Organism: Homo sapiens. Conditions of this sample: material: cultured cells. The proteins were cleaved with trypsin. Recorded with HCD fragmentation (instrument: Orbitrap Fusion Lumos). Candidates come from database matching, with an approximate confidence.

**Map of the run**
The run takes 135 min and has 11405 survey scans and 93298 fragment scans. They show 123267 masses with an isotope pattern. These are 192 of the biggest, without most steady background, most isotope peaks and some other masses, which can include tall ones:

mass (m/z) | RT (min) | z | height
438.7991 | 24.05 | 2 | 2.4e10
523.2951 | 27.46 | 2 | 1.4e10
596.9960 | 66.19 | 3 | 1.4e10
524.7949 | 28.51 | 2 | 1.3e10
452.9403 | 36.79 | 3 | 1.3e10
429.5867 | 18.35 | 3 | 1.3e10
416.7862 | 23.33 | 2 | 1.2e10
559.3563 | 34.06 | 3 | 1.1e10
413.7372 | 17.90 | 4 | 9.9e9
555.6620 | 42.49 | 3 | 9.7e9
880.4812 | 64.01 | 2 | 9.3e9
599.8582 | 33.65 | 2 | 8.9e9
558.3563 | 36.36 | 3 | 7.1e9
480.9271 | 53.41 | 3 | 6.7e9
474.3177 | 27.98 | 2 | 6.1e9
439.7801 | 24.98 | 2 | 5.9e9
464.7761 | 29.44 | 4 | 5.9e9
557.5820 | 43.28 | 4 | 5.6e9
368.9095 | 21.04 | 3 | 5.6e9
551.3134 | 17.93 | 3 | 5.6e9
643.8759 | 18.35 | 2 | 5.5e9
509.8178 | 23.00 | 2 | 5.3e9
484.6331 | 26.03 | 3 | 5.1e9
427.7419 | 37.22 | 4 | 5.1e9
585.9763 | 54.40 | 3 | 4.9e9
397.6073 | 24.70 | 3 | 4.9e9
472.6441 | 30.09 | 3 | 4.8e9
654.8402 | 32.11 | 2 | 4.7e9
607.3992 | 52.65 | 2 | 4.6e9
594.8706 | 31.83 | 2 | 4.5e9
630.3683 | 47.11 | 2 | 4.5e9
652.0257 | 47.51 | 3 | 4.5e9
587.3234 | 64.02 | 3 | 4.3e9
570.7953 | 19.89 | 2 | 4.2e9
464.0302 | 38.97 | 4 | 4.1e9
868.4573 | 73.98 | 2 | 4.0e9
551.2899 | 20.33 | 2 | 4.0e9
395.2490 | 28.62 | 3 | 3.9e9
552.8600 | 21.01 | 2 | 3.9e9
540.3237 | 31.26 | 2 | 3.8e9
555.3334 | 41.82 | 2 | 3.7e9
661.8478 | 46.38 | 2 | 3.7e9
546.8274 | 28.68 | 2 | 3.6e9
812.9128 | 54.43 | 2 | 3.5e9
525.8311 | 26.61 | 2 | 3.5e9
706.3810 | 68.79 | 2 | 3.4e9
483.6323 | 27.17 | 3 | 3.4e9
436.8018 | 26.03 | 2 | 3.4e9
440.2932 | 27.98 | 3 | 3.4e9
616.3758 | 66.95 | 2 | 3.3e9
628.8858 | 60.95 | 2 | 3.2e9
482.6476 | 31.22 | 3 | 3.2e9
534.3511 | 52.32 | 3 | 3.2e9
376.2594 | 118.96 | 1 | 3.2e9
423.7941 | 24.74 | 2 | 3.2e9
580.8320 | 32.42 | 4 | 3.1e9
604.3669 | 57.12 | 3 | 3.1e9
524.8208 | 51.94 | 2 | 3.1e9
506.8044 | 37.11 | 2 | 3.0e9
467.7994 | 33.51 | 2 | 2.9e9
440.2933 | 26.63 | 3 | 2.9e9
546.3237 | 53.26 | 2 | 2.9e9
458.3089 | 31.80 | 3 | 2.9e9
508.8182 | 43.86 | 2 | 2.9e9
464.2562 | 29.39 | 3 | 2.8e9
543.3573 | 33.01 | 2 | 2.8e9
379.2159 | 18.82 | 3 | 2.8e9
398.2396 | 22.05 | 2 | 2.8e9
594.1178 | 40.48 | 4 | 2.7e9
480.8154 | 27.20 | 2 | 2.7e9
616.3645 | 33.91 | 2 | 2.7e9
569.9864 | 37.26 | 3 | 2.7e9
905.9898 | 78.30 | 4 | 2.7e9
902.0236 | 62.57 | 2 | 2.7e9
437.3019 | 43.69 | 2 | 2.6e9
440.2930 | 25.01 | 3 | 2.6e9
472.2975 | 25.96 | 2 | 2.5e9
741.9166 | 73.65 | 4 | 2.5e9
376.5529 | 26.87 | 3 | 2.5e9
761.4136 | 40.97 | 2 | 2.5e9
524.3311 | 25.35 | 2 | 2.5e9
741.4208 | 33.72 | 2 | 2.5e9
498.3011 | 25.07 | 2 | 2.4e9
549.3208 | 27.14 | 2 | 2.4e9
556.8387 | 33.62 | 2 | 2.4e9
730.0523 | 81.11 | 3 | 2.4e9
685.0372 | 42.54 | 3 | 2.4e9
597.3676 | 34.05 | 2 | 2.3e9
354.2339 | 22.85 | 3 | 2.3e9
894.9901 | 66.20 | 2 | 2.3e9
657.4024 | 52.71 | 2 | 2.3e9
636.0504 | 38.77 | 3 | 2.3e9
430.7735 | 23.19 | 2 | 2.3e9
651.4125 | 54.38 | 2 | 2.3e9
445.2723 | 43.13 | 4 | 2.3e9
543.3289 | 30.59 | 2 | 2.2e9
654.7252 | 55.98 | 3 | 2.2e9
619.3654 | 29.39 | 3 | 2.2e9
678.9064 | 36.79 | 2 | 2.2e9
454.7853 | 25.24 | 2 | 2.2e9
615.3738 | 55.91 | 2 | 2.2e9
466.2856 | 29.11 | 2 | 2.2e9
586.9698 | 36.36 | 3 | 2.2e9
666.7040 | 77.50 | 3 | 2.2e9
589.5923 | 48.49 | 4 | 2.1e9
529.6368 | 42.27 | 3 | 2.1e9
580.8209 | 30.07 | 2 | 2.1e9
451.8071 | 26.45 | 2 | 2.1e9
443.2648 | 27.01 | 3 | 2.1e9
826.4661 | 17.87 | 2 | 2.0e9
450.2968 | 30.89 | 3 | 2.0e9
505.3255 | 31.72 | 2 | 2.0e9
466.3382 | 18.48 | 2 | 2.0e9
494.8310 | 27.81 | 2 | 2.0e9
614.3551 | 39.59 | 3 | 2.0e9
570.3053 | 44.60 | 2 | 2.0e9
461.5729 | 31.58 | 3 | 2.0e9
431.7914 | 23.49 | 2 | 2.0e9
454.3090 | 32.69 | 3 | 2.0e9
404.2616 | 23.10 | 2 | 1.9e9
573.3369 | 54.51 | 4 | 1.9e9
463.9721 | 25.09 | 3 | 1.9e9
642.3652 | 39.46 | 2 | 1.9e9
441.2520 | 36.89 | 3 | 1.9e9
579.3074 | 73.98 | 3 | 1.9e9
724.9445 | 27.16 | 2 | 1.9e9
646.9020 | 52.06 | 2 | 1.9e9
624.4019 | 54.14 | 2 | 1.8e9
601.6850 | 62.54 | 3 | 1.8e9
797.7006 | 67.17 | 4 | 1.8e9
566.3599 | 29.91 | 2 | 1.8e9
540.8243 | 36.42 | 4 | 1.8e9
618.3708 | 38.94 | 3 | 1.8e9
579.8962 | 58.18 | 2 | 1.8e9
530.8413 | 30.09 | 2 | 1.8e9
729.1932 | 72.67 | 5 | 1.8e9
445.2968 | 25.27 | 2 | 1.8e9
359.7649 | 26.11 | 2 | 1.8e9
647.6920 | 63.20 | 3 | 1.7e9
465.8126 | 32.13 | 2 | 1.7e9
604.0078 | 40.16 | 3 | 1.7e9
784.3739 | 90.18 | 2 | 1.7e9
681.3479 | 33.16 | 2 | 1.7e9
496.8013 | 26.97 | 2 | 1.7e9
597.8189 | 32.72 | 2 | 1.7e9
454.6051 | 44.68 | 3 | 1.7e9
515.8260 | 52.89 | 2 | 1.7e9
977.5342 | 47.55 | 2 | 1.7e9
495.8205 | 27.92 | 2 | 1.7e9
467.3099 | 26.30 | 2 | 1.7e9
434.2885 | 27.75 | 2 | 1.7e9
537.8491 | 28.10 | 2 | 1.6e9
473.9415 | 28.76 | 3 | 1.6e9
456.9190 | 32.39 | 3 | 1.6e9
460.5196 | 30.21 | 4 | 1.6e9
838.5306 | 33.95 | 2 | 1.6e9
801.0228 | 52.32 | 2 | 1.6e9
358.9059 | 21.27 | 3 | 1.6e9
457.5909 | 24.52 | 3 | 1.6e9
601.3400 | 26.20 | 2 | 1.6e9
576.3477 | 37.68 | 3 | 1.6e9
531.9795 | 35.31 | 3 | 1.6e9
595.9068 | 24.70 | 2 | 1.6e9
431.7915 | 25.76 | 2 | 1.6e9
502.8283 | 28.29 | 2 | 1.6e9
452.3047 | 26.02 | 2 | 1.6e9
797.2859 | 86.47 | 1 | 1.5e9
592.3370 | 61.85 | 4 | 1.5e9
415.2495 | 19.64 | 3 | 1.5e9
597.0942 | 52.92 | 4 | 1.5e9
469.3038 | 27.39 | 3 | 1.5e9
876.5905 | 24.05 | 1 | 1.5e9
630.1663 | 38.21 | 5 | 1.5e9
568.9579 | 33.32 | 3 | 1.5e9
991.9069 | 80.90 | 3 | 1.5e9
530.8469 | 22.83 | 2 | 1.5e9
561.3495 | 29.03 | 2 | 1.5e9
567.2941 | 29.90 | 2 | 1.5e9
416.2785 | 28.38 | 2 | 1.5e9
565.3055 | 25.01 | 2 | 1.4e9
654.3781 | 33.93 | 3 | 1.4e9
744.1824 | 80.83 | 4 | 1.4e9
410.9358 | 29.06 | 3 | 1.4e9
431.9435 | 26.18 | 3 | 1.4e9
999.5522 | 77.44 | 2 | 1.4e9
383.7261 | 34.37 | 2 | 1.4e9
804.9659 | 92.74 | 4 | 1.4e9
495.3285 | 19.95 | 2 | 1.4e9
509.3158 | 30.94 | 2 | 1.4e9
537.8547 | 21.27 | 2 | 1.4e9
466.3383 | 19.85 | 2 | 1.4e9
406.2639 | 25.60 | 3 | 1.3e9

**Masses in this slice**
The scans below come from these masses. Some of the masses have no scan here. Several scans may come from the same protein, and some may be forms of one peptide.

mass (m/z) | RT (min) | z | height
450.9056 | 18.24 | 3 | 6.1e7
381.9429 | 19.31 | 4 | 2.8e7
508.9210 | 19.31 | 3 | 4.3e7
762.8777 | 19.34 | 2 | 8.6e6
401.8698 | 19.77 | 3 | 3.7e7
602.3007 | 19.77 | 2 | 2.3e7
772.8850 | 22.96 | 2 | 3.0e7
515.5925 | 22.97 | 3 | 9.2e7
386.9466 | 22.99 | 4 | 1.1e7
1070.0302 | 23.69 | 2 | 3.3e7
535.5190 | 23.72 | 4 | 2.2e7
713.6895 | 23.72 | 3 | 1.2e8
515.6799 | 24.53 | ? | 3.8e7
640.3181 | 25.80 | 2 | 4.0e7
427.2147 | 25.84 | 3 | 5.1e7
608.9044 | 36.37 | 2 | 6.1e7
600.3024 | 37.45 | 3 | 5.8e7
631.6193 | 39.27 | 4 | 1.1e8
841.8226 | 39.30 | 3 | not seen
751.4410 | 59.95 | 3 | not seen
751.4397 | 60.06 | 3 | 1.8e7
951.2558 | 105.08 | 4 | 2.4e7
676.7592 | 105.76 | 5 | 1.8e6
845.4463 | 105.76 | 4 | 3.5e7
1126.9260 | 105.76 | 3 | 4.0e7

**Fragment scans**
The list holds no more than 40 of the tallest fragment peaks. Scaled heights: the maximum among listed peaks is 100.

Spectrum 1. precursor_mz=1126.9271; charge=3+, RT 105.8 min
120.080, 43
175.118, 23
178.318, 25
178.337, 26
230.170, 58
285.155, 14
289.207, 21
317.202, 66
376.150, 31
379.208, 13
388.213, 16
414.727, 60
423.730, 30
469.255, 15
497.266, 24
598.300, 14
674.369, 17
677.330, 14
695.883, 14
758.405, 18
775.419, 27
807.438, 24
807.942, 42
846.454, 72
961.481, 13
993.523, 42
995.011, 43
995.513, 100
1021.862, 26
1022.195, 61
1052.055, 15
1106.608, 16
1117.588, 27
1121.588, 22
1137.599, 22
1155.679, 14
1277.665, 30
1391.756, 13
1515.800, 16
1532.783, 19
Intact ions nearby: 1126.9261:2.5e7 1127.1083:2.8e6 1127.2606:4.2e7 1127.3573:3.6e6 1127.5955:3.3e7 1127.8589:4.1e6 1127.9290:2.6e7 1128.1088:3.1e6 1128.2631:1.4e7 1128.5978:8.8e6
Putative IDs: {"[TMT6plex]-SPPYTAFLGNLPYDVTEESIK[TMT6plex]EFFR": 0.99}
Protein: Eukaryotic translation initiation factor 4B (EIF4B, P23588)
Ions assigned: imm. F = 120.080, y(1) = 175.118, tag ion = 230.170, internal LGN = 285.155, a(1) = 289.207, b(1) = 317.202, internal PYD = 376.150, y(3) = 469.255, y(4) = 598.300, b(4) = 674.369, internal PPYTAF = 677.330, b(5) = 775.419, y(11)(2+) = 807.438, y(11)(2+) 13C = 807.942, b(6) = 846.454, b(7) = 993.523, y(14)(2+) = 995.011, y(14)(2+) 13C = 995.513, b(8) = 1106.608, y(7) = 1155.679, b(10) = 1277.665

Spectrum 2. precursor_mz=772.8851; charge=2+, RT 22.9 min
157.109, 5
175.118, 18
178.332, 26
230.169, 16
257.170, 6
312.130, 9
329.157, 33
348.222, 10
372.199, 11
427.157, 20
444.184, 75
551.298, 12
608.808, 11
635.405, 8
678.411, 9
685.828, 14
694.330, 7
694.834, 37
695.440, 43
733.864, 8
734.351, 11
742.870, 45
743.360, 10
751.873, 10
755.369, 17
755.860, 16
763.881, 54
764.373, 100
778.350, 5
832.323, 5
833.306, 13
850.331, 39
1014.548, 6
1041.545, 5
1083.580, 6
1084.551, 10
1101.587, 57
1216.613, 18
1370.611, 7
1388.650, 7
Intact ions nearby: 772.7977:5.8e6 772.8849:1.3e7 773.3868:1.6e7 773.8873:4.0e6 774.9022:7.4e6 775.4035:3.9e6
Putative IDs: {"RGDDSFGDK[TMT6plex]YR": 0.99}
Protein: Eukaryotic translation initiation factor 4B (EIF4B, P23588)
Ions assigned: y(1)-18 = 157.109, y(1) = 175.118, tag ion = 230.169, b(3)-17 = 312.130, b(3) = 329.157, b(4)-17 = 427.157, b(4) = 444.184, y(7)(2+) = 551.298, y(8)(2+) = 608.808, y(3)-17 = 678.411, b(10)(2+) = 685.828, y(10)(2+) = 694.834, y(3) = 695.440, prec-18(2+) = 763.881, prec-17(2+) = 764.373, b(8)-18 = 832.323, b(8)-17 = 833.306, b(8) = 850.331, y(6) = 1014.548, y(7)-18 = 1083.580, y(7)-17 = 1084.551, y(7) = 1101.587, y(8) = 1216.613, y(10) = 1388.650

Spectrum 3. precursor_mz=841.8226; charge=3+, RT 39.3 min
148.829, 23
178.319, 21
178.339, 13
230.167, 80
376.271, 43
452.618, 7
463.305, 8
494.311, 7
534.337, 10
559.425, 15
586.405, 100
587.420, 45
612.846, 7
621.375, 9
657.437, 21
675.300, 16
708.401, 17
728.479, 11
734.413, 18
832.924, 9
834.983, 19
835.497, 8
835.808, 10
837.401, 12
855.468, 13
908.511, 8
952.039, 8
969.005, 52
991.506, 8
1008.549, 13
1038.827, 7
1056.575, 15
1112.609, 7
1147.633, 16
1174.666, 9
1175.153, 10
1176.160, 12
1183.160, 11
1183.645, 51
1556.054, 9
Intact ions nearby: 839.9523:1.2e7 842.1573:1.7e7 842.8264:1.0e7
Putative IDs: {"[TMT6plex]-K[TMT6plex]PEENPASK[TMT6plex]FSSASK[TMT6plex]": 0.99}
Protein: Eukaryotic translation initiation factor 4B (EIF4B, P23588)
Ions assigned: tag ion = 230.167, y(1) = 376.271, y(2) = 463.305, y(3) = 534.337, a(1) = 559.425, b(1) = 587.420, b(7)(2+) = 612.846, y(4) = 621.375, y(5) = 708.401, y(10)(2+) = 734.413, b(9)(2+) = 834.983, prec-18(3+) = 835.808, y(6) = 855.468, b(10)(2+) = 908.511, b(11)(2+) = 952.039, y(14)(2+) = 969.005

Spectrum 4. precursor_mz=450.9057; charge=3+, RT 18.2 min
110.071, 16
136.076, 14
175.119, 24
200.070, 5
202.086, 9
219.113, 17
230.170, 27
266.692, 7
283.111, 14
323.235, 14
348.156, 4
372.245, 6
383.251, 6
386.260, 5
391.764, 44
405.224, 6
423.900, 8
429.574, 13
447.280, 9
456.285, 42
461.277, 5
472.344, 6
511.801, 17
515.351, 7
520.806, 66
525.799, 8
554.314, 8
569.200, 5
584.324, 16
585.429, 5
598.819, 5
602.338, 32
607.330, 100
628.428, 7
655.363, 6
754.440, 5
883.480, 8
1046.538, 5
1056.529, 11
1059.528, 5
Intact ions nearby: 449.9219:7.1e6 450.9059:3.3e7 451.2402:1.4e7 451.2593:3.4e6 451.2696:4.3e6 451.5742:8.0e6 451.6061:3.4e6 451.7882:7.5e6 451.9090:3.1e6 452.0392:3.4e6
Putative IDs: {"M[Oxidation]YEEHLK[TMT6plex]R": 0.99}
Protein: Enhancer of rudimentary homolog (ERH, P84090)
Ions assigned: imm. H = 110.071, imm. Y = 136.076, y(1) = 175.119, tag ion = 230.170, y(2)(2+) = 266.692, a(2) = 283.111, y(3)(2+) = 323.235, y(4)-17(2+) = 383.251, y(4)(2+) = 391.764, prec-64(3+) = 429.574, y(5)-18(2+) = 447.280, y(5)(2+) = 456.285, y(6)-18(2+) = 511.801, y(2)-17 = 515.351, y(6)(2+) = 520.806, y(7)(2+) = 602.338, y(3)-17 = 628.428

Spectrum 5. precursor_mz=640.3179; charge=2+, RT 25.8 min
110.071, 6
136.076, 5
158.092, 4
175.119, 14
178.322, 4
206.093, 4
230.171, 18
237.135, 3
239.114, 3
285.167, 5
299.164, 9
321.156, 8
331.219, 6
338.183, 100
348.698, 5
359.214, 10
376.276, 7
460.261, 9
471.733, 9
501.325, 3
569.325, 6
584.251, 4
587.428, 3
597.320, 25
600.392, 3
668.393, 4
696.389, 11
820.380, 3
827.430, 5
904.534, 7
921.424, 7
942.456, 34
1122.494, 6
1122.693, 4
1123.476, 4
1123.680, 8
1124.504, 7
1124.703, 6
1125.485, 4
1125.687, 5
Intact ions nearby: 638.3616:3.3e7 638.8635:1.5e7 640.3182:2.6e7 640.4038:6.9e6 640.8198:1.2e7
Putative IDs: {"[TMT6plex]-ETHVMDYR": 0.99}
Protein: Proteasome activator complex subunit 2 (PSME2, Q9UL46)
Ions assigned: imm. H = 110.071, imm. Y = 136.076, y(1)-17 = 158.092, y(1) = 175.119, tag ion = 230.171, internal HV = 237.135, internal TH = 239.114, y(2)-17 = 321.156, a(1) = 331.219, y(2) = 338.183, b(4)(2+) = 348.698, b(1) = 359.214, b(2) = 460.261, b(6)(2+) = 471.733, a(3) = 569.325, y(4) = 584.251, b(3) = 597.320, a(4) = 668.393, b(4) = 696.389, y(6) = 820.380, b(5) = 827.430, y(7) = 921.424, b(6) = 942.456

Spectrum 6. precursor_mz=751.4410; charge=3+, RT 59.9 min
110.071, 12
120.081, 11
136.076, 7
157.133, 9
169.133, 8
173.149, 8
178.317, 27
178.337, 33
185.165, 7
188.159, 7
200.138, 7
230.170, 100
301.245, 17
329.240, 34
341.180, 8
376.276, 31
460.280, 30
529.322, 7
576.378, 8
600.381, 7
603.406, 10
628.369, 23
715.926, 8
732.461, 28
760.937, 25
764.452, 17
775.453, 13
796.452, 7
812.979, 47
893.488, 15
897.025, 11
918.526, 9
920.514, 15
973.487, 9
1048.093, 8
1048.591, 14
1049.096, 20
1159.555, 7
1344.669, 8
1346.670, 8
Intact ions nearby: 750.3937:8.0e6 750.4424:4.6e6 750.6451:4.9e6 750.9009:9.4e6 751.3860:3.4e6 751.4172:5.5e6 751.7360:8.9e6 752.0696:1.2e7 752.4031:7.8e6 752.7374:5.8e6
Putative IDs: {"[TMT6plex]-VMPAPPPK[TMT6plex]EN[Deamidated]AWVK[TMT6plex]": 0.95}
Protein: Eukaryotic translation initiation factor 4B (EIF4B, P23588)
Ions assigned: tag ion = 230.170, a(1) = 301.245, b(1) = 329.240, y(1) = 376.276, b(2) = 460.280, b(4) = 628.369, y(8)(2+) = 715.926, y(4) = 732.461, b(10)(2+) = 760.937, y(9)(2+) = 764.452, b(11)(2+) = 796.452, y(10)(2+) = 812.979, y(12)(2+) = 897.025

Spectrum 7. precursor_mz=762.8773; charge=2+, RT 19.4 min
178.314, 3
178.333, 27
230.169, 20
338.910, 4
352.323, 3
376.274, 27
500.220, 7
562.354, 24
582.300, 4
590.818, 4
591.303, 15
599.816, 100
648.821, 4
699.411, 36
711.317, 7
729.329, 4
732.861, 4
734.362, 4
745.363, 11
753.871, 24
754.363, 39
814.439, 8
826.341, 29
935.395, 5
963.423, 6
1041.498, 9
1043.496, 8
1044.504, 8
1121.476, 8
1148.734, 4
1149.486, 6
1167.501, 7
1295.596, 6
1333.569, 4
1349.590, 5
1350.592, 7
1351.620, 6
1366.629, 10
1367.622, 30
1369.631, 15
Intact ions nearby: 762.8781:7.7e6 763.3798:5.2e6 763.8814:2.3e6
Putative IDs: {"GPGDGGNRDHWK[TMT6plex]": 0.99}
Protein: Eukaryotic translation initiation factor 4B (EIF4B, P23588)
Ions assigned: tag ion = 230.169, y(1) = 376.274, y(2) = 562.354, y(8)-17(2+) = 591.303, y(8)(2+) = 599.816, y(9)-17(2+) = 648.821, y(3) = 699.411, b(8) = 711.317, y(11)(2+) = 734.362, prec-18(2+) = 753.871, prec-17(2+) = 754.363, y(4) = 814.439, b(9) = 826.341, b(11) = 1149.486

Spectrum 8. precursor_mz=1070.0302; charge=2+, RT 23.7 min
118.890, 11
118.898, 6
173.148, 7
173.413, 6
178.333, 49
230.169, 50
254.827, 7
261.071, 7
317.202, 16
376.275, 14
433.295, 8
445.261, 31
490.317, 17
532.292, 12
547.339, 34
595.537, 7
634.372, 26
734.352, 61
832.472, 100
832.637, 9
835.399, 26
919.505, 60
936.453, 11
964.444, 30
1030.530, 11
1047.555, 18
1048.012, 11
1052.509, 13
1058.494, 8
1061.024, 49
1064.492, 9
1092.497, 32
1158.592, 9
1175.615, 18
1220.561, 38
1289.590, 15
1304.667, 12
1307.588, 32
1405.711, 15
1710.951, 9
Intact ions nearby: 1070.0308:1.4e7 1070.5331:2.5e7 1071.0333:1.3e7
Putative IDs: {"[TMT6plex]-SQSSDTEQQSPTSGGGK[TMT6plex]": 0.99}
Protein: Eukaryotic translation initiation factor 4B (EIF4B, P23588)
Ions assigned: tag ion = 230.169, b(1) = 317.202, y(1) = 376.275, y(2) = 433.295, b(2) = 445.261, y(3) = 490.317, b(3) = 532.292, y(4) = 547.339, y(5) = 634.372, b(5) = 734.352, y(7) = 832.472, b(6) = 835.399, y(8) = 919.505, b(7) = 964.444, y(9)-17 = 1030.530, y(9) = 1047.555, prec-18(2+) = 1061.024, b(8) = 1092.497, y(10)-17 = 1158.592, y(10) = 1175.615, b(9) = 1220.561, b(10)-18 = 1289.590, y(11) = 1304.667, b(10) = 1307.588, y(12) = 1405.711

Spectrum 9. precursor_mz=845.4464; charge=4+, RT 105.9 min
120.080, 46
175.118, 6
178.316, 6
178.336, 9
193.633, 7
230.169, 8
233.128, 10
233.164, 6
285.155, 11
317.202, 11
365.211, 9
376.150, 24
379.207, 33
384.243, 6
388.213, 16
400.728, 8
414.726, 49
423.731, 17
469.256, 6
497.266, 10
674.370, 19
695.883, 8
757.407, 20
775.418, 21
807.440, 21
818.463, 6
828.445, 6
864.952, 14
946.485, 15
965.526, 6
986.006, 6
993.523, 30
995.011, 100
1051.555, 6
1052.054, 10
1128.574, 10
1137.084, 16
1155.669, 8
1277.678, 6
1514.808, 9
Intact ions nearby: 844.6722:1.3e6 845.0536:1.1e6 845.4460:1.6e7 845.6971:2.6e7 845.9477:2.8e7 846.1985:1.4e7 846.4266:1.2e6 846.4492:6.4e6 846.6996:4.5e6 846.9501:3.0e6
The same neutral mass as scan 1, at another charge and at about the same time. The peaks in common include scan 1's b(5), b(7), b(10), y(1), y(3), y(7), y(11)(2+) and y(14)(2+).
Putative IDs: {"[TMT6plex]-SPPYTAFLGNLPYDVTEESIK[TMT6plex]EFFR": 0.99}
Protein: Eukaryotic translation initiation factor 4B (EIF4B, P23588)
Ions assigned: imm. F = 120.080, y(1) = 175.118, tag ion = 230.169, internal LGN = 285.155, b(1) = 317.202, internal PYD = 376.150, y(3) = 469.256, b(4) = 674.370, b(5)-18 = 757.407, b(5) = 775.418, y(11)(2+) = 807.440, b(6)-18 = 828.445, y(12)(2+) = 864.952, y(13)(2+) = 946.485, a(7) = 965.526, y(14)-18(2+) = 986.006, b(7) = 993.523, y(14)(2+) = 995.011, y(15)(2+) = 1051.555, y(15)(2+) 13C = 1052.054, y(17)-17(2+) = 1128.574, y(17)(2+) = 1137.084, y(7) = 1155.669, b(10) = 1277.678, y(10) = 1514.808

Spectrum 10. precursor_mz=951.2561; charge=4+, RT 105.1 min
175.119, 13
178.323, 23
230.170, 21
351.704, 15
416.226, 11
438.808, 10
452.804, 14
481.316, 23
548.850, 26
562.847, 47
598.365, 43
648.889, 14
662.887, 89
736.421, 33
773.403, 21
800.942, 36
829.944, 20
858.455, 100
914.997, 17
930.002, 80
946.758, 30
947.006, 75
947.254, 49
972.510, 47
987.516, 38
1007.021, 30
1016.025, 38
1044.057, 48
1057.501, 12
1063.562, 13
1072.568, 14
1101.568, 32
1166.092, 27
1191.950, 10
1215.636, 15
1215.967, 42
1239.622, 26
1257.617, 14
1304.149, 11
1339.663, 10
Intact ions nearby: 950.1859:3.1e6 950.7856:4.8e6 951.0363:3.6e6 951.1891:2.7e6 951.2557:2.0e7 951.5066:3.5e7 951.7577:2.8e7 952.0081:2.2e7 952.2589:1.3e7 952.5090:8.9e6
Putative IDs: {"[TMT6plex]-LK[TMT6plex]GFGYAEFEDLDSLLSALSLNEESLGNRR": 0.98}
Protein: Eukaryotic translation initiation factor 4B (EIF4B, P23588)
Ions assigned: y(1) = 175.119, tag ion = 230.170, y(6)(2+) = 351.704, y(7)(2+) = 416.226, b(4)(2+) = 452.804, b(5)(2+) = 481.316, b(6)(2+) = 562.847, b(7)(2+) = 598.365, b(8)(2+) = 662.887, b(9)(2+) = 736.421, y(14)(2+) = 773.403, b(10)(2+) = 800.942, y(15)(2+) = 829.944, b(11)(2+) = 858.455, b(12)(2+) = 914.997, y(17)(2+) = 930.002, prec-18(4+) = 946.758, prec-17(4+) = 947.006, prec-17(4+) 13C = 947.254, b(13)(2+) = 972.510, y(18)(2+) = 987.516, b(14)-18(2+) = 1007.021, b(14)(2+) = 1016.025, y(19)(2+) = 1044.057, y(9)-17 = 1057.501, b(15)-18(2+) = 1063.562, b(15)(2+) = 1072.568, y(20)(2+) = 1101.568, y(21)(2+) = 1166.092, y(22)(2+) = 1239.622, y(11)-17 = 1257.617, y(23)(2+) = 1304.149, y(24)(2+) = 1339.663

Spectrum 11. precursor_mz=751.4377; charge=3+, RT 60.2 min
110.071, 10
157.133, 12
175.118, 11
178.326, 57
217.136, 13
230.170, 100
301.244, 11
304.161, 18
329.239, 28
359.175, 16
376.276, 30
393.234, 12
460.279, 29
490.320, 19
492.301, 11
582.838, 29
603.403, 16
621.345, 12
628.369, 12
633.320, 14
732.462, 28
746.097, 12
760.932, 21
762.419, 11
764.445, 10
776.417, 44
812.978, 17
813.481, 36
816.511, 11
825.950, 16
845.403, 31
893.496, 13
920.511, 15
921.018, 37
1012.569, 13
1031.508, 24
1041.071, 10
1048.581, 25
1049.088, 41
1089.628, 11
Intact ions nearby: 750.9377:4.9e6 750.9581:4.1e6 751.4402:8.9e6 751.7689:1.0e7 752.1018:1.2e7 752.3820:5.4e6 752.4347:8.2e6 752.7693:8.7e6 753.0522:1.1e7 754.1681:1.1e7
Same precursor as scan 6 and at about the same time. Shared peaks include that scan's b(1), b(2), b(4), b(10)(2+), y(1), y(4), y(9)(2+) and y(10)(2+).
Putative IDs: {"[TMT6plex]-VMPAPPPK[TMT6plex]EN[Deamidated]AWVK[TMT6plex]": 0.60, "other": 0.40}
Protein: Eukaryotic translation initiation factor 4B (EIF4B, P23588), if the peptide is right
Ions assigned: tag ion = 230.170, a(1) = 301.244, b(1) = 329.239, y(1) = 376.276, b(2) = 460.279, b(4) = 628.369, y(4) = 732.462, b(10)(2+) = 760.932, y(9)(2+) = 764.445, y(10)(2+) = 812.978, internal PPPK[TMT6plex]EN[Deamidated] = 893.496

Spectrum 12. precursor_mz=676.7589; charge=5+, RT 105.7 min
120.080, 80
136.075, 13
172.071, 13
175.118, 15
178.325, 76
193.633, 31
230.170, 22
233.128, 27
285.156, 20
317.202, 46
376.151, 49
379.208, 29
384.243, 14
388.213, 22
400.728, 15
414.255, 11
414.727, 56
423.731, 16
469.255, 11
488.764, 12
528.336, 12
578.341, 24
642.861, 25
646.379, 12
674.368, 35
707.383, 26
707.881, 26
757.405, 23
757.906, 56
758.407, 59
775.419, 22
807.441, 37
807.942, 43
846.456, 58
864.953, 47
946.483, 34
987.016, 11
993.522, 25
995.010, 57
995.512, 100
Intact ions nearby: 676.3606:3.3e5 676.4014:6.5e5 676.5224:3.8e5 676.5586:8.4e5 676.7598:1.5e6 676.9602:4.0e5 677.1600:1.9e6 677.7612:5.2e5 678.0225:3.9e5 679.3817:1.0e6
Putative IDs: {"[TMT6plex]-SPPYTAFLGNLPYDVTEESIK[TMT6plex]EFFR selected as M+1": 0.99}
Protein: Eukaryotic translation initiation factor 4B (EIF4B, P23588)
Ions assigned: imm. F = 120.080, imm. Y = 136.075, internal GN = 172.071, y(1) = 175.118, tag ion = 230.170, internal LGN = 285.156, b(1) = 317.202, internal PYD = 376.151, b(2) = 414.255, y(3) = 469.255, y(7)(2+) = 578.341, y(8)(2+) = 642.861, a(4) = 646.379, b(4) = 674.368, y(9)(2+) = 707.383, y(9)(2+) 13C = 707.881, b(5)-18 = 757.405, y(10)(2+) = 757.906, y(10)(2+) 13C = 758.407, b(5) = 775.419, y(11)(2+) = 807.441, y(11)(2+) 13C = 807.942, b(6) = 846.456, y(12)(2+) = 864.953, y(13)(2+) = 946.483, b(7) = 993.522, y(14)(2+) = 995.010, y(14)(2+) 13C = 995.512

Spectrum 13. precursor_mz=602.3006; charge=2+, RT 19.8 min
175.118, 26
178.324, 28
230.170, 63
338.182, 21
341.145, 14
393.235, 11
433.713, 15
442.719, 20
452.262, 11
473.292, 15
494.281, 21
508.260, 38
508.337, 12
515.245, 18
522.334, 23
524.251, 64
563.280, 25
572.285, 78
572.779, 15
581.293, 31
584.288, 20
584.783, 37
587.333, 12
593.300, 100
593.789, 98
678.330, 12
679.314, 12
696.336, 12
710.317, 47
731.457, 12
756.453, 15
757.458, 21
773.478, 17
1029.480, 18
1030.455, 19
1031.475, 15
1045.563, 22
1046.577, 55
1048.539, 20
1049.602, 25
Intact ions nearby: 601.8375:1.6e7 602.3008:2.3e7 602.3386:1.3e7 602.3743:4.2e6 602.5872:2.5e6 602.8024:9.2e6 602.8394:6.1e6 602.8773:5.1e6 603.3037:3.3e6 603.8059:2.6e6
Putative IDs: {"[TMT6plex]-YDSDRYR": 0.95}
Protein: Eukaryotic translation initiation factor 4B (EIF4B, P23588)
Ions assigned: y(1) = 175.118, tag ion = 230.170, y(2) = 338.182, b(1) = 393.235, b(5)(2+) = 433.713, y(3) = 494.281, b(2) = 508.260, b(6)(2+) = 515.245, prec-18(2+) = 593.300, prec-17(2+) = 593.789, y(5)-18 = 678.330, y(5)-17 = 679.314, y(5) = 696.336, b(4) = 710.317, b(6) = 1029.480

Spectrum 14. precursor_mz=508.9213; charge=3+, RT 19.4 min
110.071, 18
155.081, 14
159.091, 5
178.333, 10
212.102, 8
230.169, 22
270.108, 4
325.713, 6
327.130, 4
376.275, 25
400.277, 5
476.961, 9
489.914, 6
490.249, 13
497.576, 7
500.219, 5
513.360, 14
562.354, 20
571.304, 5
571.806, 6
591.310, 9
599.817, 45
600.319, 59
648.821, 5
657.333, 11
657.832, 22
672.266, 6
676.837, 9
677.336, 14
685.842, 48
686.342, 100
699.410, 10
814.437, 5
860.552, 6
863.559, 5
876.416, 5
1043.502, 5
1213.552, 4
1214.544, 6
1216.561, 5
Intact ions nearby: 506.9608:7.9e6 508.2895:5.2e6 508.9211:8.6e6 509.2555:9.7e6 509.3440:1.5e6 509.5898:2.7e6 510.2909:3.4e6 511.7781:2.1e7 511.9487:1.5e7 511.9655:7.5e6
Same neutral mass as scan 7, in a different charge state and at about the same time. The peaks in common include scan 7's y(1), y(2), y(3), y(4) and y(8)(2+).
Putative IDs: {"GPGDGGNRDHWK[TMT6plex]": 0.99}
Protein: Eukaryotic translation initiation factor 4B (EIF4B, P23588)
Ions assigned: imm. H = 110.071, b(2) = 155.081, imm. W = 159.091, b(3) = 212.102, tag ion = 230.169, internal PGD = 270.108, b(4) = 327.130, y(1) = 376.275, y(11)(3+) = 489.914, y(2) = 562.354, y(7)(2+) = 571.304, y(7)(2+) 13C = 571.806, y(8)-17(2+) = 591.310, y(8)(2+) = 599.817, y(8)(2+) 13C = 600.319, y(9)-17(2+) = 648.821, y(9)(2+) = 657.333, y(10)-18(2+) = 676.837, y(10)-17(2+) = 677.336, y(10)(2+) = 685.842, y(3) = 699.410, y(4) = 814.437

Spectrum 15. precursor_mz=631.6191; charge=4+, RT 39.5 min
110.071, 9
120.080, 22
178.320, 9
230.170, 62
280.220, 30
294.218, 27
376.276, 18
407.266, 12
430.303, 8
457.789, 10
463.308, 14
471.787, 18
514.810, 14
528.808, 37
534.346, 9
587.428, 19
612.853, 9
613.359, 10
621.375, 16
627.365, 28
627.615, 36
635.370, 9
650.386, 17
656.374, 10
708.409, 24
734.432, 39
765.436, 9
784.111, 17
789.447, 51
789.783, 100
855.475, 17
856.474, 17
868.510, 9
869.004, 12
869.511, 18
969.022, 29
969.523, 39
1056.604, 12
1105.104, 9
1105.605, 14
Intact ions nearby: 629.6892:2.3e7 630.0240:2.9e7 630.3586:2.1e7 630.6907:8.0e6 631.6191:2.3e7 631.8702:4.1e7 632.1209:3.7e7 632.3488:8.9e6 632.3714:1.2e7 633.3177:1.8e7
The same neutral mass as scan 3, in a different charge state and at about the same time. The peaks in common include that scan's b(7)(2+), y(1), y(2), y(3), y(4), y(5), y(6) and y(14)(2+).
Putative IDs: {"[TMT6plex]-K[TMT6plex]PEENPASK[TMT6plex]FSSASK[TMT6plex]": 0.99}
Protein: Eukaryotic translation initiation factor 4B (EIF4B, P23588)
Ions assigned: imm. F = 120.080, tag ion = 230.170, b(1)(2+) = 294.218, y(1) = 376.276, b(3)(2+) = 407.266, y(2) = 463.308, b(4)(2+) = 471.787, b(5)(2+) = 528.808, y(3) = 534.346, b(1) = 587.428, b(7)(2+) = 612.853, b(7)(2+) 13C = 613.359, y(4) = 621.375, prec-17(4+) = 627.365, prec-17(4+) 13C = 627.615, y(8)(2+) = 650.386, b(8)(2+) = 656.374, y(5) = 708.409, y(10)(2+) = 734.432, y(6) = 855.475, y(6) 13C = 856.474, y(14)(2+) = 969.022, y(14)(2+) 13C = 969.523, b(5) = 1056.604

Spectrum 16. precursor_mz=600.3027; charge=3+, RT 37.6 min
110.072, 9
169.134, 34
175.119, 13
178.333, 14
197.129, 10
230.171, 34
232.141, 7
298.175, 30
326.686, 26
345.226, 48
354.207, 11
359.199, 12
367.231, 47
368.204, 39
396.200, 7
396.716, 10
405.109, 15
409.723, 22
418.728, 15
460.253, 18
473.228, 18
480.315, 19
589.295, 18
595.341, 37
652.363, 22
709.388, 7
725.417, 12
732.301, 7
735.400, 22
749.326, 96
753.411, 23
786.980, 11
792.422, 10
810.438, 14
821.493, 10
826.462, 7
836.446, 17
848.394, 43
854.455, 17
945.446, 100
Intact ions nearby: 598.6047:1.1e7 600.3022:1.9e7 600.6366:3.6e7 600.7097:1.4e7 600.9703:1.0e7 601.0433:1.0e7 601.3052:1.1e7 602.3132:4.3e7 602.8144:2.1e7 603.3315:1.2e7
Putative IDs: {"[TMT6plex]-HLDGTTPVC[Carbamidomethyl]EDIGR": 0.99}
Protein: Cytochrome b-c1 complex subunit 1, mitochondrial (UQCRC1, P31930)
Ions assigned: imm. H = 110.072, internal PV-28 = 169.134, y(1) = 175.119, internal PV = 197.129, tag ion = 230.171, y(2) = 232.141, b(3)(2+) = 298.175, b(4)(2+) = 326.686, y(3) = 345.226, b(1) = 367.231, b(5)-18(2+) = 368.204, internal C[Carbamidomethyl]ED = 405.109, b(6)-18(2+) = 418.728, y(4) = 460.253, y(8)(2+) = 473.228, b(2) = 480.315, y(5) = 589.295, b(3) = 595.341, b(4) = 652.363, a(5) = 725.417, y(6)-17 = 732.301, b(5)-18 = 735.400, y(6) = 749.326, b(5) = 753.411, a(6) = 826.462, b(6)-18 = 836.446, y(7) = 848.394, b(6) = 854.455, y(8) = 945.446

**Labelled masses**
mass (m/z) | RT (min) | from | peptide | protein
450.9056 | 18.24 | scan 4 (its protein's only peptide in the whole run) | M[Oxidation]YEEHLK[TMT6plex]R | ERH (rests on one peptide)
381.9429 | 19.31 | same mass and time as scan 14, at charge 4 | GPGDGGNRDHWK[TMT6plex] | EIF4B
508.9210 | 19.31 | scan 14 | GPGDGGNRDHWK[TMT6plex] | EIF4B
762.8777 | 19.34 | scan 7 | GPGDGGNRDHWK[TMT6plex] | EIF4B
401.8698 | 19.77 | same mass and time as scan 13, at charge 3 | [TMT6plex]-YDSDRYR | EIF4B
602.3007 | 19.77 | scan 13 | [TMT6plex]-YDSDRYR | EIF4B
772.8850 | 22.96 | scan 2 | RGDDSFGDK[TMT6plex]YR | EIF4B
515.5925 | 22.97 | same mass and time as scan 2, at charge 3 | RGDDSFGDK[TMT6plex]YR | EIF4B
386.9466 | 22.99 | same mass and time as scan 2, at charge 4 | RGDDSFGDK[TMT6plex]YR | EIF4B
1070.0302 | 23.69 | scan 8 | [TMT6plex]-SQSSDTEQQSPTSGGGK[TMT6plex] | EIF4B
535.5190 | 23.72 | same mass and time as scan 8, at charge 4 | [TMT6plex]-SQSSDTEQQSPTSGGGK[TMT6plex] | EIF4B
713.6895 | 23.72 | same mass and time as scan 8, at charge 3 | [TMT6plex]-SQSSDTEQQSPTSGGGK[TMT6plex] | EIF4B
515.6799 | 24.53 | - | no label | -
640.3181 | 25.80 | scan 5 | [TMT6plex]-ETHVMDYR | PSME2
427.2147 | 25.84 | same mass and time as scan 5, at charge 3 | [TMT6plex]-ETHVMDYR | PSME2
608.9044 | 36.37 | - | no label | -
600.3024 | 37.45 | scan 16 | [TMT6plex]-HLDGTTPVC[Carbamidomethyl]EDIGR | UQCRC1
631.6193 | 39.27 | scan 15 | [TMT6plex]-K[TMT6plex]PEENPASK[TMT6plex]FSSASK[TMT6plex] | EIF4B
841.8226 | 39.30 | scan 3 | [TMT6plex]-K[TMT6plex]PEENPASK[TMT6plex]FSSASK[TMT6plex] | EIF4B
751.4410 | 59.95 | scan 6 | [TMT6plex]-VMPAPPPK[TMT6plex]EN[Deamidated]AWVK[TMT6plex] | EIF4B
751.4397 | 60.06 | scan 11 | [TMT6plex]-VMPAPPPK[TMT6plex]EN[Deamidated]AWVK[TMT6plex] (uncertain) | EIF4B, if the peptide is right
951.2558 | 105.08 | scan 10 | [TMT6plex]-LK[TMT6plex]GFGYAEFEDLDSLLSALSLNEESLGNRR | EIF4B
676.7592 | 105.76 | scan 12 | [TMT6plex]-SPPYTAFLGNLPYDVTEESIK[TMT6plex]EFFR selected as M+1 | EIF4B
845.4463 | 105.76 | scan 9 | [TMT6plex]-SPPYTAFLGNLPYDVTEESIK[TMT6plex]EFFR | EIF4B
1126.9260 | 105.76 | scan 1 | [TMT6plex]-SPPYTAFLGNLPYDVTEESIK[TMT6plex]EFFR | EIF4B

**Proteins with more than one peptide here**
- Scans 1, 2, 3, 6, 7, 8, 9, 10, 12, 13, 14 and 15: 8 peptides of Eukaryotic translation initiation factor 4B (EIF4B, P23588). These scans cover residues 93-117, 136-165, 215-225, 228-234, 473-486, 495-511, 546-557 and 578-592 of its 611 residues. Scan 11 may belong here too.